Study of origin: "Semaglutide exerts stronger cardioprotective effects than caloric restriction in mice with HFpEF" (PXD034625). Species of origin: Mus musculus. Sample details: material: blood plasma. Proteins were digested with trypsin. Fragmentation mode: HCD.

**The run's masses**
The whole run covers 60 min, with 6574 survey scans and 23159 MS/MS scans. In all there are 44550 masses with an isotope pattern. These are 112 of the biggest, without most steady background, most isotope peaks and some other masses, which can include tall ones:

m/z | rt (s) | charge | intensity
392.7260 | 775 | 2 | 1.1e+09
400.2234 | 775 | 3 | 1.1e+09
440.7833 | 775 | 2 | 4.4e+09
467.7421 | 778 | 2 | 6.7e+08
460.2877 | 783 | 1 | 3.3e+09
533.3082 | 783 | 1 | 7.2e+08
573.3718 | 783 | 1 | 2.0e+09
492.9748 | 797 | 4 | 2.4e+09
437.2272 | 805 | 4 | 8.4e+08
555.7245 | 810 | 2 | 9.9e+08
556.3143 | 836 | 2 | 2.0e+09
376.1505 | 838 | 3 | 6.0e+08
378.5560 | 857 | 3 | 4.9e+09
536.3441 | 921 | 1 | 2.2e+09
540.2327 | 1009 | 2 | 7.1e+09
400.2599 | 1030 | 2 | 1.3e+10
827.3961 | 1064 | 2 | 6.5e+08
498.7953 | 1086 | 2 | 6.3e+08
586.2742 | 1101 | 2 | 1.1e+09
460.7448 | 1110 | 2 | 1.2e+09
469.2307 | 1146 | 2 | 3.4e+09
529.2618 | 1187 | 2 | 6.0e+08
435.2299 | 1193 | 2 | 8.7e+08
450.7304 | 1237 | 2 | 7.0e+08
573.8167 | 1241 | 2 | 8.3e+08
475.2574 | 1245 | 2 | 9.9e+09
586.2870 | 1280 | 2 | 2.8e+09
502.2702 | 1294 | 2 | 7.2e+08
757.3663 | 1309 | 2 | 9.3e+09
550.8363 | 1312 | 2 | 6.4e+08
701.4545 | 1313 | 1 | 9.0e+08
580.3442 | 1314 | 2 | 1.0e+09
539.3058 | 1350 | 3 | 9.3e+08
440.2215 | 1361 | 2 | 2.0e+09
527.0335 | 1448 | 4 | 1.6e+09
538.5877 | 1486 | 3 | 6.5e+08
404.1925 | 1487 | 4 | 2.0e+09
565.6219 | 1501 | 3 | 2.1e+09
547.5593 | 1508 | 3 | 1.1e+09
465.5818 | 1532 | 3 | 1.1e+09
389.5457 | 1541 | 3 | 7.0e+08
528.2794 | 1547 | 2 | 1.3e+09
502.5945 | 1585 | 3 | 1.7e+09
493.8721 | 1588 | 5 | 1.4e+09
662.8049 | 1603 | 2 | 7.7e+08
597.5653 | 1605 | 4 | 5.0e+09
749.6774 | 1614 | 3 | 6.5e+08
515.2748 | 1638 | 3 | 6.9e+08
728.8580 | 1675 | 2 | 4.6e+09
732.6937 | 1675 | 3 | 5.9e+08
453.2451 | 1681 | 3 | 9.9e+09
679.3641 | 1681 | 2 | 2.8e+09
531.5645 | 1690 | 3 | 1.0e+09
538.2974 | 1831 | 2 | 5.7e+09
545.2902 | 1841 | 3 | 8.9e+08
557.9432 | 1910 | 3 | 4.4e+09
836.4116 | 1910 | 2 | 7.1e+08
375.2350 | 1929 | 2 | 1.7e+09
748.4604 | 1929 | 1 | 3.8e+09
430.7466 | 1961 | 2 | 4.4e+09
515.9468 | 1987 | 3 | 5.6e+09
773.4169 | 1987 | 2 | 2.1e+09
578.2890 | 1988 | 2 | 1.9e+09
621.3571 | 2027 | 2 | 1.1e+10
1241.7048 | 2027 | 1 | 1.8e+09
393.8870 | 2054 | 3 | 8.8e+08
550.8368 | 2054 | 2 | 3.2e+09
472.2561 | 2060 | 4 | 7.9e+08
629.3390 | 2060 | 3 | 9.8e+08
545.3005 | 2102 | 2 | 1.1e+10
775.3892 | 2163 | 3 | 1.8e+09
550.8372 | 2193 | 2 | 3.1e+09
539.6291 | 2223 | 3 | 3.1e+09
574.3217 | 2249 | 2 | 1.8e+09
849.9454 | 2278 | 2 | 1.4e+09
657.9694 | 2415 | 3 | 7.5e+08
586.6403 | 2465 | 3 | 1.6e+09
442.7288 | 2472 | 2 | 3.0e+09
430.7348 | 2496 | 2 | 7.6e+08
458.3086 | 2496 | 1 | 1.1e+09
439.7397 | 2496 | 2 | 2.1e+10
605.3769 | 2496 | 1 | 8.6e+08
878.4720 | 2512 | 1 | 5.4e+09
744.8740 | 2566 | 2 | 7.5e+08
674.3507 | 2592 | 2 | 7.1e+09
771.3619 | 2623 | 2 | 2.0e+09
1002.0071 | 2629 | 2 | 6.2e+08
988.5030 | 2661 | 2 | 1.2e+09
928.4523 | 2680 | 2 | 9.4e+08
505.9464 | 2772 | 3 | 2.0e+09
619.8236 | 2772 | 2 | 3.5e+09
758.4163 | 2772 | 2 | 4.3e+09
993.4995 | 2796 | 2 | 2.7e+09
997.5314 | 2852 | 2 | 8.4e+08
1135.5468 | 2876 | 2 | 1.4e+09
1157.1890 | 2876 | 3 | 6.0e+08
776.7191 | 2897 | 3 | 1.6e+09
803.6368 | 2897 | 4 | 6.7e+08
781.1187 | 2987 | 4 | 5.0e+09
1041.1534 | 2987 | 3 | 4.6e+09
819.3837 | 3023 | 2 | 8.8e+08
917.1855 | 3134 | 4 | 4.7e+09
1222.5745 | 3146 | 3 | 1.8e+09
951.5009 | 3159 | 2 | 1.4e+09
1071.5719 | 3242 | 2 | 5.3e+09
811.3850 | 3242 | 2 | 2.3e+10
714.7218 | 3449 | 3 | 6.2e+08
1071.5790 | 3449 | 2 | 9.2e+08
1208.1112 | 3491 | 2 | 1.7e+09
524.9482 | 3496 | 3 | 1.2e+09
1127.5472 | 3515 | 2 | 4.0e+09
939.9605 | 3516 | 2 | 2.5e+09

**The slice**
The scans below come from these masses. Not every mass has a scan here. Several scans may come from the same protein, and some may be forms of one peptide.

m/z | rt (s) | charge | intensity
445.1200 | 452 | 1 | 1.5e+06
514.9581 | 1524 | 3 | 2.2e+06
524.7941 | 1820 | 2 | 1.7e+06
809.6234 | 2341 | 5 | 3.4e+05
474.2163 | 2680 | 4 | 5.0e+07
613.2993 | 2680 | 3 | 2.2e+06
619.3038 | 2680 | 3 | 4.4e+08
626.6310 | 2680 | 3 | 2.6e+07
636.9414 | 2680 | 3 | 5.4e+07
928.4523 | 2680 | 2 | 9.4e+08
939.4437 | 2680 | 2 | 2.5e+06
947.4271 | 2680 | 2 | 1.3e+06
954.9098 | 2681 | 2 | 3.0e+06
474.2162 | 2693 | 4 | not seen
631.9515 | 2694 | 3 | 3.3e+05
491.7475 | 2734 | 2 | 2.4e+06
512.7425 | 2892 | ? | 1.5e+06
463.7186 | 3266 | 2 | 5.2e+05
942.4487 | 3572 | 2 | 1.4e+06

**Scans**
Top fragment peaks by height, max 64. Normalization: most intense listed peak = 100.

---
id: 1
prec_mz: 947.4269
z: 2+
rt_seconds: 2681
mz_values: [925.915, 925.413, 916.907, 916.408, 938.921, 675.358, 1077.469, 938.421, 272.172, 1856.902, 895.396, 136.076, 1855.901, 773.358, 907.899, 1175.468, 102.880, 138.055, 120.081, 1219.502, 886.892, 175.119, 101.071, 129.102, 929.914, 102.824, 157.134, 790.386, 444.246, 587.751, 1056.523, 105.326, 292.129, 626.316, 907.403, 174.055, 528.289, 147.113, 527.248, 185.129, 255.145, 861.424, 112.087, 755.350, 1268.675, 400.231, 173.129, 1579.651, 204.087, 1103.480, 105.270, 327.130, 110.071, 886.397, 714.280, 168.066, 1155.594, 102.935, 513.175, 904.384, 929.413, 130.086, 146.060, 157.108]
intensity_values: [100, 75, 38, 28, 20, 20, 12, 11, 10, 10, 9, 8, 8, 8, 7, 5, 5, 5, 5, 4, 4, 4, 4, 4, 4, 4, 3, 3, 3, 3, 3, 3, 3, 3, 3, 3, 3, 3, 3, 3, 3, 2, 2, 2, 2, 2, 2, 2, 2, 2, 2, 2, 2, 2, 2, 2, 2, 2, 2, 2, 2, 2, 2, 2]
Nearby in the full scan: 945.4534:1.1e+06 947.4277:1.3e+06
Interpretation: ALYQAEAFTADFQQPR with a calcium ion in place of two protons (+37.947 Da); the site is not settled, probability 0.90
Peak assignments:
- Q immonium, 101.071
- R-NH3 immonium, 112.087
- F immonium, 120.081
- Y immonium, 136.076
- y1-H2O, 157.108
- a2, 157.134
- y1, 175.119
- b2, 185.129
- y2-NH3, 255.145
- y2, 272.172
- y3, 400.231
- y4, 528.289
- y5, 675.358
- b6, 714.280
- y6-NH3, 773.358
- y6, 790.386
- y7, 861.424
- precursor-H2O 2+, 938.421
- precursor-NH3 2+, 938.921
- b11, 1219.502

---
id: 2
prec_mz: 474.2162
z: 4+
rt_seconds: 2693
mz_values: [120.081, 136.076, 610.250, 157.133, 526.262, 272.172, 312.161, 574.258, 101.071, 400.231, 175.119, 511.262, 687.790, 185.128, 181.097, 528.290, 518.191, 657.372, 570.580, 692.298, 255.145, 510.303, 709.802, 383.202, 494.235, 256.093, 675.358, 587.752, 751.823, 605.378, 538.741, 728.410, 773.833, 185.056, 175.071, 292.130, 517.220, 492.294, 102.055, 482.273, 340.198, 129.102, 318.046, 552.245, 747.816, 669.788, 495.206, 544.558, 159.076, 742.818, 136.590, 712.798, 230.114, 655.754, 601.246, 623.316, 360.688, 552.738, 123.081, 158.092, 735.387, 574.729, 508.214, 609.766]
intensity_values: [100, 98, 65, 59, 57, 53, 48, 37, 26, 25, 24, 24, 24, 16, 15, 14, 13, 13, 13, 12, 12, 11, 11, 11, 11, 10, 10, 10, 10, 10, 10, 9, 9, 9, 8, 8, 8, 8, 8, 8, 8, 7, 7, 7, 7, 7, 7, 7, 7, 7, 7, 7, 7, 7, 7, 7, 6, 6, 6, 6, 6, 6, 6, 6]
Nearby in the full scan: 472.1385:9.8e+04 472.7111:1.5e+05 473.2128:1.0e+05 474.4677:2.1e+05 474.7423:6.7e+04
Same neutral mass as scan 1, at another charge and at about the same time. A modification may sit on another residue here, which would move the fragments between the two sites. Recurring here: that scan's b2, y1, y2, y3, y4 and y5.
Interpretation: ALYQAEAFTADFQQPR and a calcium ion in place of two protons (+37.947 Da), position not fixed by the fragments, probability 0.90
Peak assignments:
- Q immonium, 101.071
- E immonium, 102.055
- F immonium, 120.081
- Y immonium, 136.076
- y2 2+, 136.590
- a2, 157.133
- y1-NH3, 158.092
- y1, 175.119
- b2, 185.128
- y2-NH3, 255.145
- y2, 272.172
- int. YQ, 292.130
- y3-NH3, 383.202
- y3, 400.231
- y4-NH3, 511.262
- y4, 528.290
- y10-NH3 2+, 601.246
- y10 2+, 609.766
- y5, 675.358
- y12 2+, 709.802
- y13 2+, 773.833

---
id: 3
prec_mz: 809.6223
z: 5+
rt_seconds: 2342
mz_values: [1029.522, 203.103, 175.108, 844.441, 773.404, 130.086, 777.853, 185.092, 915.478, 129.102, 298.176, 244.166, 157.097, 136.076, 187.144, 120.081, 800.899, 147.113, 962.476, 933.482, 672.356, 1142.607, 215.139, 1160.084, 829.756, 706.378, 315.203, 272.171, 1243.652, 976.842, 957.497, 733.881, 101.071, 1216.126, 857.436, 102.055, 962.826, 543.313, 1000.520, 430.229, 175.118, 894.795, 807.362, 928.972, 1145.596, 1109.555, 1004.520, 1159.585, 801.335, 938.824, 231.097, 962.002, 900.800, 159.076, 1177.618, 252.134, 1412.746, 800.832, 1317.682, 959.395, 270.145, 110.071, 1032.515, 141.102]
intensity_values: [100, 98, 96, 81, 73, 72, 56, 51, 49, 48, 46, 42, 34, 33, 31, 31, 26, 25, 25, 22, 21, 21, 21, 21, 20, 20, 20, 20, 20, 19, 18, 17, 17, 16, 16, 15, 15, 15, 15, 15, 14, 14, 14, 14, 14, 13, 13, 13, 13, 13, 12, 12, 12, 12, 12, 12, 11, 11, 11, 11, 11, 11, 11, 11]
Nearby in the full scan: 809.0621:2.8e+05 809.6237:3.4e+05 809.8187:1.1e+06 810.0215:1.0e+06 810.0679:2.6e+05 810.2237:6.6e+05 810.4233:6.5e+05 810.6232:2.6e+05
Interpretation: TTLTGLRPGTEYGIGVSAVKGDKESDPATINAATEIDAPK, probability 0.90
Peak assignments:
- E immonium, 102.055
- y1-H2O, 129.102
- y1-NH3, 130.086
- Y immonium, 136.076
- y1, 147.113
- int. GV, 157.097
- int. TG, 159.076
- a2, 175.108
- b2-H2O, 185.092
- int. TL-CO, 187.144
- b2, 203.103
- int. TL, 215.139
- int. TE, 231.097
- y2, 244.166
- int. PAT-H2O, 252.134
- int. PAT, 270.145
- b3-H2O, 298.176
- y3, 315.203
- y4, 430.229
- y5, 543.313
- y6, 672.356
- y14 2+, 706.378
- y7, 773.404
- y8, 844.441
- y9, 915.478
- y10, 1029.522
- y11, 1142.607
- y12, 1243.652

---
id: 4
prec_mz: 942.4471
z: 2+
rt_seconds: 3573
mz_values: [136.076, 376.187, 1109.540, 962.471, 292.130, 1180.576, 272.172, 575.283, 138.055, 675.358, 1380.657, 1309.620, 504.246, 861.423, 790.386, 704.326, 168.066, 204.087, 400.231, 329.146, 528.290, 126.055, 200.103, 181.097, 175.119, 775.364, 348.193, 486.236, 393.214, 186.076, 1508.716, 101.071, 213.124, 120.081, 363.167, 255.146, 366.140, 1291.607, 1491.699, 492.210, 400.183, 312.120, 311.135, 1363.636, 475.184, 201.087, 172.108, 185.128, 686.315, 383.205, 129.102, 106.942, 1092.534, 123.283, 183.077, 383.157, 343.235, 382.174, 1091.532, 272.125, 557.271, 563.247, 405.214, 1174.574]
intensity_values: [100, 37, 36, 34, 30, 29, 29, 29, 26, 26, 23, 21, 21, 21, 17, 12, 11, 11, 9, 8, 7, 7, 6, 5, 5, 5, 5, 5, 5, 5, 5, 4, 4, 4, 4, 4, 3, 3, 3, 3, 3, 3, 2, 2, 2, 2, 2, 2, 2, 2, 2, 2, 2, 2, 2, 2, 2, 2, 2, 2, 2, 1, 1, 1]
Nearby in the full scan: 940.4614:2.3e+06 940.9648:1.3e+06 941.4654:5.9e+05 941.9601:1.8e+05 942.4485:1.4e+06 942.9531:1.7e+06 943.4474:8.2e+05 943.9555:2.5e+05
Against scan 2, the neutral mass is about 9.96 Da lighter. The peaks in common include that scan's y1, y2, y3, y4 and y5.
Interpretation: (fo)-ALYQAEAFTADFQQPR, probability 0.90
Peak assignments:
- Q immonium, 101.071
- F immonium, 120.081
- Y immonium, 136.076
- int. QA-CO, 172.108
- y1, 175.119
- int. AE-H2O, 183.077
- a2, 185.128
- int. QA, 200.103
- int. AE, 201.087
- b2, 213.124
- y2-NH3, 255.146
- int. AEA, 272.125
- y2, 272.172
- int. YQ, 292.130
- int. QAE-H2O, 311.135
- int. QAE, 329.146
- a3, 348.193
- int. YQA, 363.167
- b3, 376.187
- y3-NH3, 383.205
- int. QAEA, 400.183
- y3, 400.231
- int. LYQ, 405.214
- b4-H2O, 486.236
- int. YQAE, 492.210
- b4, 504.246
- y4, 528.290
- b5-H2O, 557.271
- b5, 575.283
- y5, 675.358
- b6-H2O, 686.315
- b6, 704.326
- b7, 775.364
- y6, 790.386
- y7, 861.423
- y8, 962.471
- y9-H2O, 1091.532
- y9-H2O isotope, 1092.534
- y9, 1109.540
- y10, 1180.576
- y11-H2O, 1291.607
- y11, 1309.620
- y12-NH3, 1363.636
- y12, 1380.657
- y13-NH3, 1491.699
- y13, 1508.716

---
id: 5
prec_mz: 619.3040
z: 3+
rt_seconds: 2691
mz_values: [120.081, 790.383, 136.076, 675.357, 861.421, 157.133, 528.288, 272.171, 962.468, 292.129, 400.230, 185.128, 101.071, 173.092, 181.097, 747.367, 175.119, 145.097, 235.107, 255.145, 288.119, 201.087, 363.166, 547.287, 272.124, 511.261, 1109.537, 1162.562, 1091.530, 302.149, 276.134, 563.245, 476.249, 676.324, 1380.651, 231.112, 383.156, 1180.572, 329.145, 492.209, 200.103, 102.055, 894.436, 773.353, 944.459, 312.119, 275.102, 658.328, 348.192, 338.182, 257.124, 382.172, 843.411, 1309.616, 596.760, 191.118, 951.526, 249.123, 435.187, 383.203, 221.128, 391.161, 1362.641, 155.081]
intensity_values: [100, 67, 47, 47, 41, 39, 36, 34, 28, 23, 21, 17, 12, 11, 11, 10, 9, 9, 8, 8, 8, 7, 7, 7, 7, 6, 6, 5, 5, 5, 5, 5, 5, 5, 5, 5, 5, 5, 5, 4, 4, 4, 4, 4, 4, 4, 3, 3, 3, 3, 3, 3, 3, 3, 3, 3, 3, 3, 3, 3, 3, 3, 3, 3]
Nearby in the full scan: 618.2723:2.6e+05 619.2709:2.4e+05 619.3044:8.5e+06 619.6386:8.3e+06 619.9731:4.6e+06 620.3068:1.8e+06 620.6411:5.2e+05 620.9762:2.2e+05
Relative to scan 4, this peptide measures about 27.99 Da lighter. Shared peaks include scan 4's y5, y6, y7, y8, y9, y10, y11 and y12. Moved by the same mass: scan 4's b2 to 185.128, b3 to 348.192, b4 to 476.249, b5 to 547.287, b6 to 676.324.
Interpretation: ALYQAEAFTADFQQPR, probability 0.99
Peak assignments:
- Q immonium, 101.071
- E immonium, 102.055
- F immonium, 120.081
- Y immonium, 136.076
- int. TA-CO, 145.097
- int. TA-H2O, 155.081
- a2, 157.133
- int. TA, 173.092
- y1, 175.119
- b2, 185.128
- int. QA, 200.103
- int. AE, 201.087
- int. FT-CO, 221.128
- int. FT-H2O, 231.112
- int. FT, 249.123
- y2-NH3, 255.145
- int. QQ, 257.124
- int. AEA, 272.124
- y2, 272.171
- int. FQ, 276.134
- int. TAD, 288.119
- int. YQ, 292.129
- int. QAE, 329.145
- y5 2+, 338.182
- b3, 348.192
- int. YQA, 363.166
- y3-NH3, 383.203
- int. DFQ, 391.161
- y3, 400.230
- int. FTAD, 435.187
- b4, 476.249
- int. YQAE, 492.209
- y4-NH3, 511.261
- y4, 528.288
- b5, 547.287
- y5, 675.357
- b6, 676.324
- b7, 747.367
- y6-NH3, 773.353
- y6, 790.383
- y7-H2O, 843.411
- y7, 861.421
- b8, 894.436
- y8-H2O, 944.459
- y8, 962.468
- y9-H2O, 1091.530
- y9, 1109.537
- y10-H2O, 1162.562
- y10, 1180.572
- y11, 1309.616
- y12-H2O, 1362.641
- y12, 1380.651

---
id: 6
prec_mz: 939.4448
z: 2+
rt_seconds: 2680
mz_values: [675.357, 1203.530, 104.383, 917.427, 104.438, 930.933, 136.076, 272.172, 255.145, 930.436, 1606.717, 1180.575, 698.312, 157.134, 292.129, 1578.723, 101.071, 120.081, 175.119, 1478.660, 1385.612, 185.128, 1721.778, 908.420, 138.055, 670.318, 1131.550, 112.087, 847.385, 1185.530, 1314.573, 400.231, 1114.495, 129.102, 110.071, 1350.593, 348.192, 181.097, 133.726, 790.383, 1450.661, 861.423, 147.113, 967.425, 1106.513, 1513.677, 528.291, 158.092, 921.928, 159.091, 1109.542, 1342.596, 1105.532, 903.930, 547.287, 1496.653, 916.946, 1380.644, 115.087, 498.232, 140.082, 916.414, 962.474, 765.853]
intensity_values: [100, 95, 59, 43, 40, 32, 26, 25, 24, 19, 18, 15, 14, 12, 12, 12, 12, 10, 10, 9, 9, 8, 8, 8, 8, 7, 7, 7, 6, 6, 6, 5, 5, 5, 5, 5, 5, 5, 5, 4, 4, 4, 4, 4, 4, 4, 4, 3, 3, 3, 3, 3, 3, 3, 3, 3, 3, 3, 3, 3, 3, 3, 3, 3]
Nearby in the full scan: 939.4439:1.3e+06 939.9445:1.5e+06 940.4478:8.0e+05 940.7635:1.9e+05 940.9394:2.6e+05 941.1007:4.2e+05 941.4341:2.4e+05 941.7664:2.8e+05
Relative to scan 5, this peptide measures about 21.98 Da heavier. Shared peaks include scan 5's y3, y4, y5, y6, y7, y8, y9 and y10. Moved by the same mass: that scan's b6 to 698.312, b8 to 916.414.
Interpretation: ALYQAEAFTADFQQPR plus a sodium ion in place of a proton (+21.982 Da), site not determined, probability 0.90
Peak assignments:
- Q immonium, 101.071
- R-NH3 immonium, 112.087
- F immonium, 120.081
- Y immonium, 136.076
- a2, 157.134
- y1-NH3, 158.092
- y1, 175.119
- b2, 185.128
- y2-NH3, 255.145
- y2, 272.172
- int. YQ, 292.129
- b3, 348.192
- y3, 400.231
- y4, 528.291
- b5, 547.287
- a6, 670.318
- y5, 675.357
- b6, 698.312
- y13 2+, 765.853
- y6, 790.383
- y14 2+, 847.385
- y7, 861.423
- y15 2+, 903.930
- b8, 916.414
- precursor-H2O 2+, 930.436
- precursor-NH3 2+, 930.933
- y8, 962.474
- y9, 1109.542
- y10, 1180.575
- b11-H2O, 1185.530
- b11, 1203.530
- y11-NH3, 1314.573
- b12, 1350.593
- y12-NH3, 1385.612
- a13, 1450.661
- b13, 1478.660
- y13-NH3, 1513.677
- a14, 1578.723
- b14, 1606.717

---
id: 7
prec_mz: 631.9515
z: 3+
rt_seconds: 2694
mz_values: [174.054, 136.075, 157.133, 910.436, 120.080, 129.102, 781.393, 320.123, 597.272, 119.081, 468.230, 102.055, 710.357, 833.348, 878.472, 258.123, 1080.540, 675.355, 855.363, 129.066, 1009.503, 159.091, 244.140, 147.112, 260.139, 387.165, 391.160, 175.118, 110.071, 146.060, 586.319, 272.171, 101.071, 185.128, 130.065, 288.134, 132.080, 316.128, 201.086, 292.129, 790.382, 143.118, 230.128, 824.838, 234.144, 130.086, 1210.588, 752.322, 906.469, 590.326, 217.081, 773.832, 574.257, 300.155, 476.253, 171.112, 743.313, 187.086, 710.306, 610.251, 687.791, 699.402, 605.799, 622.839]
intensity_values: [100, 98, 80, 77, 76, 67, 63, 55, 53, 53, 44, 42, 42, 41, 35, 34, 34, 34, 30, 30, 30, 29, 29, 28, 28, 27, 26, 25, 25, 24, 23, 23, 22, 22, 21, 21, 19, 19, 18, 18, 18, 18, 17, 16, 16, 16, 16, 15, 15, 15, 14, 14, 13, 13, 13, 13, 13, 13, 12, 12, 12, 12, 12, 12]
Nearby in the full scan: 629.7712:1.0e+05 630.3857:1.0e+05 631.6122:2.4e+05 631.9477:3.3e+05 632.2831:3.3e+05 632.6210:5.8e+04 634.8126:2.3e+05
Interpretation: ALYQAEAFTADFQQPR, carrying a calcium ion in place of two protons (+37.947 Da) at an undetermined site, probability 0.40
Peak assignments:
- Q immonium, 101.071
- F immonium, 120.080
- Y immonium, 136.075
- a2, 157.133
- y1, 175.118
- b2, 185.128
- y2, 272.171
- int. DFQ, 391.160
- b4, 476.253
- y5, 675.355
- y13 2+, 773.832
- y6, 790.382
- y14 2+, 855.363

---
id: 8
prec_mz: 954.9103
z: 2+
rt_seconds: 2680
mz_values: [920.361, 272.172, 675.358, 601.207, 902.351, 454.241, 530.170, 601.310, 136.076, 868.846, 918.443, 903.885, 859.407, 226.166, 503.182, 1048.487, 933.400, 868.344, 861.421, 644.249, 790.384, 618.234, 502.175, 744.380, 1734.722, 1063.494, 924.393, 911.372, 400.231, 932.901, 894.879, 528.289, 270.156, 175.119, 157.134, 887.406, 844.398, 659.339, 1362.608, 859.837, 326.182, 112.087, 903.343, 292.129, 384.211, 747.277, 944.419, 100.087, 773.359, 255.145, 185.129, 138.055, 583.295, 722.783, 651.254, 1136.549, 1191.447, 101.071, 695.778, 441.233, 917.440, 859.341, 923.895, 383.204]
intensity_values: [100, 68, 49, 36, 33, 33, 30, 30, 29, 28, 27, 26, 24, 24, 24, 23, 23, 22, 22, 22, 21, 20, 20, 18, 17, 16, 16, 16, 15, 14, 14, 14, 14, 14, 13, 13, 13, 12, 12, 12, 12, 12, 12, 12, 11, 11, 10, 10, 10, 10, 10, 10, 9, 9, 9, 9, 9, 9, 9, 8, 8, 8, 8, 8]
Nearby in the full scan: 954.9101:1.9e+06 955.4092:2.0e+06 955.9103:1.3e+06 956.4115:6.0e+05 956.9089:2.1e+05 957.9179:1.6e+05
Compared with scan 5, this peptide measures about 52.92 Da heavier. Shared peaks include that scan's b2, y1, y2, y3, y4, y5, y6 and y7.
Interpretation: ALYQAEAFTADFQQPR + an iron(III) ion in place of three protons (+52.911 Da) (site open), probability 0.90
Peak assignments:
- Q immonium, 101.071
- R-NH3 immonium, 112.087
- Y immonium, 136.076
- a2, 157.134
- y1, 175.119
- b2, 185.129
- y2-NH3, 255.145
- y2, 272.172
- y3-NH3, 383.204
- y3, 400.231
- y4, 528.289
- y5, 675.358
- y6-NH3, 773.359
- y6, 790.384
- y7-NH3, 844.398
- y7, 861.421

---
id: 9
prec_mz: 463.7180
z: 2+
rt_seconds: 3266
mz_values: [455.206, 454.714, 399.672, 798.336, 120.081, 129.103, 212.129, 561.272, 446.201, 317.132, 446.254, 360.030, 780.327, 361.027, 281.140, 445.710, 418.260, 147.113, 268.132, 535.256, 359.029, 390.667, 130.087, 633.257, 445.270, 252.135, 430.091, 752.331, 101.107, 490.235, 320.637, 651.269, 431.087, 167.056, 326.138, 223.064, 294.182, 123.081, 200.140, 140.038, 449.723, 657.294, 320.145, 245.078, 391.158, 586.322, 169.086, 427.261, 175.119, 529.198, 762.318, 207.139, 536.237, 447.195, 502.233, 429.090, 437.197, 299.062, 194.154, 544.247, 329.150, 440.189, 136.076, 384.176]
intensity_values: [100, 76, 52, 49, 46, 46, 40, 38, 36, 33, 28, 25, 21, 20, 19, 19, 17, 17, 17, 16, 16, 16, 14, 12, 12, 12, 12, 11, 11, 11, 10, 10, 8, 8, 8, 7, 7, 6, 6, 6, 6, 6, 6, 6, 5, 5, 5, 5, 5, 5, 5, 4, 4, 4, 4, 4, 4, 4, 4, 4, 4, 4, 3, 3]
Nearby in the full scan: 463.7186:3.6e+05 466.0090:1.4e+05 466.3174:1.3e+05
Interpretation: KREIAEK plus an iron(III) ion in place of three protons (+52.911 Da), site not determined, probability 0.35 or KRELAEK + an iron(III) ion in place of three protons (+52.911 Da) (site open), probability 0.35
Leucine and isoleucine cannot be told apart here.
Peak assignments (best match):
- a1, 101.107
- y1-H2O, 129.103
- y1-NH3, 130.087
- y1, 147.113
- b6 2+, 390.667
- y6-NH3 2+, 391.158
- y6 2+, 399.672
- precursor-H2O 2+, 454.714
- precursor-NH3 2+, 455.206
- a6, 752.331
- b6-H2O, 762.318
- b6, 780.327
- y6, 798.336

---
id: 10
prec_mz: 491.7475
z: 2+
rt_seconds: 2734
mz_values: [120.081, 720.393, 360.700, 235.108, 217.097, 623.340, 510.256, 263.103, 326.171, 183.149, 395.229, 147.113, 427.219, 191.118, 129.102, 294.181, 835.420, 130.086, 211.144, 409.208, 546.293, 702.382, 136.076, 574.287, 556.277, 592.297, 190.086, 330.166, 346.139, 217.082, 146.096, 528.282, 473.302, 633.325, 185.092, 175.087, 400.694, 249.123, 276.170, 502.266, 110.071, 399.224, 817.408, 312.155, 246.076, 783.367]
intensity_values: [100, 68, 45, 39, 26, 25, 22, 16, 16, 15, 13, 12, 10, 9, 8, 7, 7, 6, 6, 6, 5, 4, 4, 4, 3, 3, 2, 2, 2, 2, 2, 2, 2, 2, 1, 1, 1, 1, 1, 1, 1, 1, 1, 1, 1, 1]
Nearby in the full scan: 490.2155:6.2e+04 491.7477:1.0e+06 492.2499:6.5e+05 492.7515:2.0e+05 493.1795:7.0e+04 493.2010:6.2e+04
Interpretation: FDPLDTFK, probability 0.99
Peak assignments:
- F immonium, 120.081
- y1-H2O, 129.102
- y1-NH3, 130.086
- y1, 147.113
- int. PL-CO, 183.149
- int. PL, 211.144
- int. DT, 217.082
- a2, 235.108
- int. TF, 249.123
- b2, 263.103
- y2-H2O, 276.170
- y2, 294.181
- int. LDT-H2O, 312.155
- int. DPL, 326.171
- int. LDT, 330.166
- y6 2+, 360.700
- y3, 395.229
- y7-H2O 2+, 409.208
- int. PLDT, 427.219
- y4, 510.256
- int. PLDTF, 574.287
- y5, 623.340
- y6-H2O, 702.382
- y6, 720.393
- y7-H2O, 817.408
- y7, 835.420

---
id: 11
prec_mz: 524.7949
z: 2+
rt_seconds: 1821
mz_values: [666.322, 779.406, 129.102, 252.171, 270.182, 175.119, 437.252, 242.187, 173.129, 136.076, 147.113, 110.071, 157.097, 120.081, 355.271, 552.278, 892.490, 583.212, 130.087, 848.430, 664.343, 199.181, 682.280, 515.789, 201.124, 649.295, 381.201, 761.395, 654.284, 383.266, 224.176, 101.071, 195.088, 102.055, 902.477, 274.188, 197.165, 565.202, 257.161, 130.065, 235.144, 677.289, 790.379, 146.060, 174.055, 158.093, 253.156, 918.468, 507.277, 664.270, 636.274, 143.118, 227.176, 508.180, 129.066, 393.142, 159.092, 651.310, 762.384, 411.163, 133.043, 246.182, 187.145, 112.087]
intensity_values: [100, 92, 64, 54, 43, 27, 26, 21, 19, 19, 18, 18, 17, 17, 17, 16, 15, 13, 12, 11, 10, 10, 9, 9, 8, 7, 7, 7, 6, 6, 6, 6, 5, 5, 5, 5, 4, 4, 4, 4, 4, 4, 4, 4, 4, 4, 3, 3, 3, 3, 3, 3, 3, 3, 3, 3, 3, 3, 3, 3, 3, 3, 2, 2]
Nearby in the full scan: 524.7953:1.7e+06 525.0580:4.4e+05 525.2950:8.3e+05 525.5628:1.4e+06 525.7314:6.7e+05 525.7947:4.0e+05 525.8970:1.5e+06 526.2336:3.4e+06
Interpretation: K(fo)LINDYVR, probability 0.60 or (fo)-KLINDYVR, probability 0.25
Positional isomers that this scan does not fully resolve.
Peak assignments (best match):
- R-NH3 immonium, 112.087
- a1, 129.102
- Y immonium, 136.076
- y1-NH3, 158.093
- y1, 175.119
- int. LI-CO, 199.181
- int. LI, 227.176
- a2, 242.187
- b2-H2O, 252.171
- b2-NH3, 253.156
- y2-NH3, 257.161
- b2, 270.182
- y2, 274.188
- a3, 355.271
- y6-H2O 2+, 381.201
- b3, 383.266
- int. NDY, 393.142
- y3, 437.252
- precursor-H2O 2+, 515.789
- y4, 552.278
- y5-NH3, 649.295
- y5, 666.322
- y6-H2O, 761.395
- y6-NH3, 762.384
- y6, 779.406
- y7, 892.490

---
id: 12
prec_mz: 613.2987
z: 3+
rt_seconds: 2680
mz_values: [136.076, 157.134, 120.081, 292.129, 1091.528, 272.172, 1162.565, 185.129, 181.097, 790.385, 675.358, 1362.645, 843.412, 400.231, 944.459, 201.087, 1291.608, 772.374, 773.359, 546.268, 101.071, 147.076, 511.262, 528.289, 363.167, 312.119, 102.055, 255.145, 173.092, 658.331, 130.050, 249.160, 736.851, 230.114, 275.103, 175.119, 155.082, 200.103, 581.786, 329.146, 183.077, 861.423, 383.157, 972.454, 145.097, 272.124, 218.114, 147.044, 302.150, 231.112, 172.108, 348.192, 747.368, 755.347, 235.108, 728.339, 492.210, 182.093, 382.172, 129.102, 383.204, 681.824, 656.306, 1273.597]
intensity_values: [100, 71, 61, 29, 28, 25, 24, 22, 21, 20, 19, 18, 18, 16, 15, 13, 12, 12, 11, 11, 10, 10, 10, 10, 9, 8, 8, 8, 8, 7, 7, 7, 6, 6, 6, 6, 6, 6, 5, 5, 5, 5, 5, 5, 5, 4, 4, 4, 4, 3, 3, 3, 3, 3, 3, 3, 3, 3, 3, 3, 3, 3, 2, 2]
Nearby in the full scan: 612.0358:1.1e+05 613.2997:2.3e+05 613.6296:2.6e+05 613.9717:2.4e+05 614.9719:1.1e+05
Interpretation: no peptide assigned

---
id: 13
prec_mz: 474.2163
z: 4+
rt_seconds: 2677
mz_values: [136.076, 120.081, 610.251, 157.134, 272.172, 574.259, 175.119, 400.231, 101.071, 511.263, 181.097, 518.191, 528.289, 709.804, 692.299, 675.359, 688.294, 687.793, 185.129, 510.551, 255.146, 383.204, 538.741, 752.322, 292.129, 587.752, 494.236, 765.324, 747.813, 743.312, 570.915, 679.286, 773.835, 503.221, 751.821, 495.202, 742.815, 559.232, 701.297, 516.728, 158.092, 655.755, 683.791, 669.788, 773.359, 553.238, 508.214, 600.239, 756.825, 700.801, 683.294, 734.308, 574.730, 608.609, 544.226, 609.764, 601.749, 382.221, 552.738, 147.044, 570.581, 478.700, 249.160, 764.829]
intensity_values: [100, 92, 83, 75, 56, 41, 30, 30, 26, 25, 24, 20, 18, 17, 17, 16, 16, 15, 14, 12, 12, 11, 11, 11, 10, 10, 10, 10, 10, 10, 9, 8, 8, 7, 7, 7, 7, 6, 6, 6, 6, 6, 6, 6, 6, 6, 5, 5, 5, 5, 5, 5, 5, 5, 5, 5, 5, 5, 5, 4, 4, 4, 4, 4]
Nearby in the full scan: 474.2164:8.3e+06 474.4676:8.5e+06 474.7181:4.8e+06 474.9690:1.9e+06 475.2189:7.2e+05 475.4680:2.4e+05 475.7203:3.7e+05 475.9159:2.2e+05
The same precursor as scan 2 and at about the same time. A modification may sit on another residue here, which would move the fragments between the two sites. Shared peaks include that scan's b2, y1, y2, y3, y4, y5, y12 2+ and y13 2+.
Interpretation: ALYQAEAFTADFQQPR with a calcium ion in place of two protons (+37.947 Da); the site is not settled, probability 0.90
Peak assignments:
- Q immonium, 101.071
- F immonium, 120.081
- Y immonium, 136.076
- a2, 157.134
- y1-NH3, 158.092
- y1, 175.119
- b2, 185.129
- y2-NH3, 255.146
- y2, 272.172
- int. YQ, 292.129
- y3-H2O, 382.221
- y3-NH3, 383.204
- y3, 400.231
- y4-NH3, 511.263
- y4, 528.289
- y5, 675.359
- y12-H2O 2+, 700.801
- y12-NH3 2+, 701.297
- y12 2+, 709.804
- y13-H2O 2+, 764.829
- y13-NH3 2+, 765.324
- y6-NH3, 773.359
- y13 2+, 773.835

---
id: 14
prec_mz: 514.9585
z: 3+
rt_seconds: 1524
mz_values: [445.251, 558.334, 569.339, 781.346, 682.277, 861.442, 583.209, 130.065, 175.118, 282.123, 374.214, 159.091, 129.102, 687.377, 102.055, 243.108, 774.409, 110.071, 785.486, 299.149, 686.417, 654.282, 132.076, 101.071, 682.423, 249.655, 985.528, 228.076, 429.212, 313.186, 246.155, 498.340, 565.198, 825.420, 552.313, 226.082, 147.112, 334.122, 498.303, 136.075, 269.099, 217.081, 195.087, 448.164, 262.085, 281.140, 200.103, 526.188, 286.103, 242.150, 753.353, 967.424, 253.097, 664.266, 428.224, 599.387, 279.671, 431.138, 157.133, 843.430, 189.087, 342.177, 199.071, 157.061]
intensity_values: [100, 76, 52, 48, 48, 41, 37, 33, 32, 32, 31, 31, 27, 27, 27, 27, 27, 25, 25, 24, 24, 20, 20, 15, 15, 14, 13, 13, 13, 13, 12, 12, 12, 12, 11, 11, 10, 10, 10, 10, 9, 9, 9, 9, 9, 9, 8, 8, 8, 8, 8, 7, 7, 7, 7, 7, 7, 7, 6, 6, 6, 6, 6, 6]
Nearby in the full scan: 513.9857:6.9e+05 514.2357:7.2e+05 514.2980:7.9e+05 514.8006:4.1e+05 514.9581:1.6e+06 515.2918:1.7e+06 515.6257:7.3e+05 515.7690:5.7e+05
Interpretation: KQLQALSSELAQAR, probability 0.99
Peak assignments:
- Q immonium, 101.071
- E immonium, 102.055
- y1, 175.118
- y2, 246.155
- b4 2+, 249.655
- y5 2+, 279.671
- int. LQA, 313.186
- y3, 374.214
- y4-NH3, 428.224
- y4, 445.251
- b4, 498.303
- b5-NH3, 552.313
- y5, 558.334
- b5, 569.339
- b6, 682.423
- y6, 687.377
- y7, 774.409
- y8-H2O, 843.430
- y8, 861.442
- b9, 985.528

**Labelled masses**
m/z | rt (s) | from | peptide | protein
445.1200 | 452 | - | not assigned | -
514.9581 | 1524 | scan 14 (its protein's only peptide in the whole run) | KQLQALSSELAQAR | Rdx (rests on one peptide)
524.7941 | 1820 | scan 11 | K(fo)LINDYVR (site uncertain) | Serpina3n (or a close relative)
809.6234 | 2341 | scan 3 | TTLTGLRPGTEYGIGVSAVKGDKESDPATINAATEIDAPK | Tnc
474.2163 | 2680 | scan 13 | ALYQAEAFTADFQQPR, carrying a calcium ion in place of two protons (+37.947 Da) at an undetermined site | a variant or close relative of Serpina3n
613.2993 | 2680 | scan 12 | not assigned | -
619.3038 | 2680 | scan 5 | ALYQAEAFTADFQQPR | a variant or close relative of Serpina3n
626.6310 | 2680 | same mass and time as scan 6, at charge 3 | ALYQAEAFTADFQQPR plus a sodium ion in place of a proton (+21.982 Da), site not determined | a variant or close relative of Serpina3n
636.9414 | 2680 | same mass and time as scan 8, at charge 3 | ALYQAEAFTADFQQPR and an iron(III) ion in place of three protons (+52.911 Da), position not fixed by the fragments | a variant or close relative of Serpina3n
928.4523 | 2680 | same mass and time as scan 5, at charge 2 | ALYQAEAFTADFQQPR | a variant or close relative of Serpina3n
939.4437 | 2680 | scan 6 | ALYQAEAFTADFQQPR plus a sodium ion in place of a proton (+21.982 Da), site not determined | a variant or close relative of Serpina3n
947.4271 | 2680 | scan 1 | ALYQAEAFTADFQQPR, carrying a calcium ion in place of two protons (+37.947 Da) at an undetermined site | a variant or close relative of Serpina3n
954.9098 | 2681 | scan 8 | ALYQAEAFTADFQQPR with an iron(III) ion in place of three protons (+52.911 Da) (unlocalised) | a variant or close relative of Serpina3n
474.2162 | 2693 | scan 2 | ALYQAEAFTADFQQPR and a calcium ion in place of two protons (+37.947 Da), position not fixed by the fragments | a variant or close relative of Serpina3n
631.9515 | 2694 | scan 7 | ALYQAEAFTADFQQPR with a calcium ion in place of two protons (+37.947 Da); the site is not settled (only a guess) | a variant or close relative of Serpina3n, if the peptide is right
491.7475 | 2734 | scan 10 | FDPLDTFK | Serpina3n
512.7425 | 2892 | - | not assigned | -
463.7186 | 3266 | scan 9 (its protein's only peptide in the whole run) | KREIAEK plus an iron(III) ion in place of three protons (+52.911 Da), site not determined (only a guess) | Rdx (or a close relative), if the peptide is right (rests on one peptide)
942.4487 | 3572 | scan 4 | (fo)-ALYQAEAFTADFQQPR | a variant or close relative of Serpina3n

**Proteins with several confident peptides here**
- Scans 1, 2, 4, 5, 6, 8, 10, 11 and 13: 3 peptides of Serine protease inhibitor A3N (Serpina3n, Q91WP6) or of its close relatives. Scan 7 may belong here too.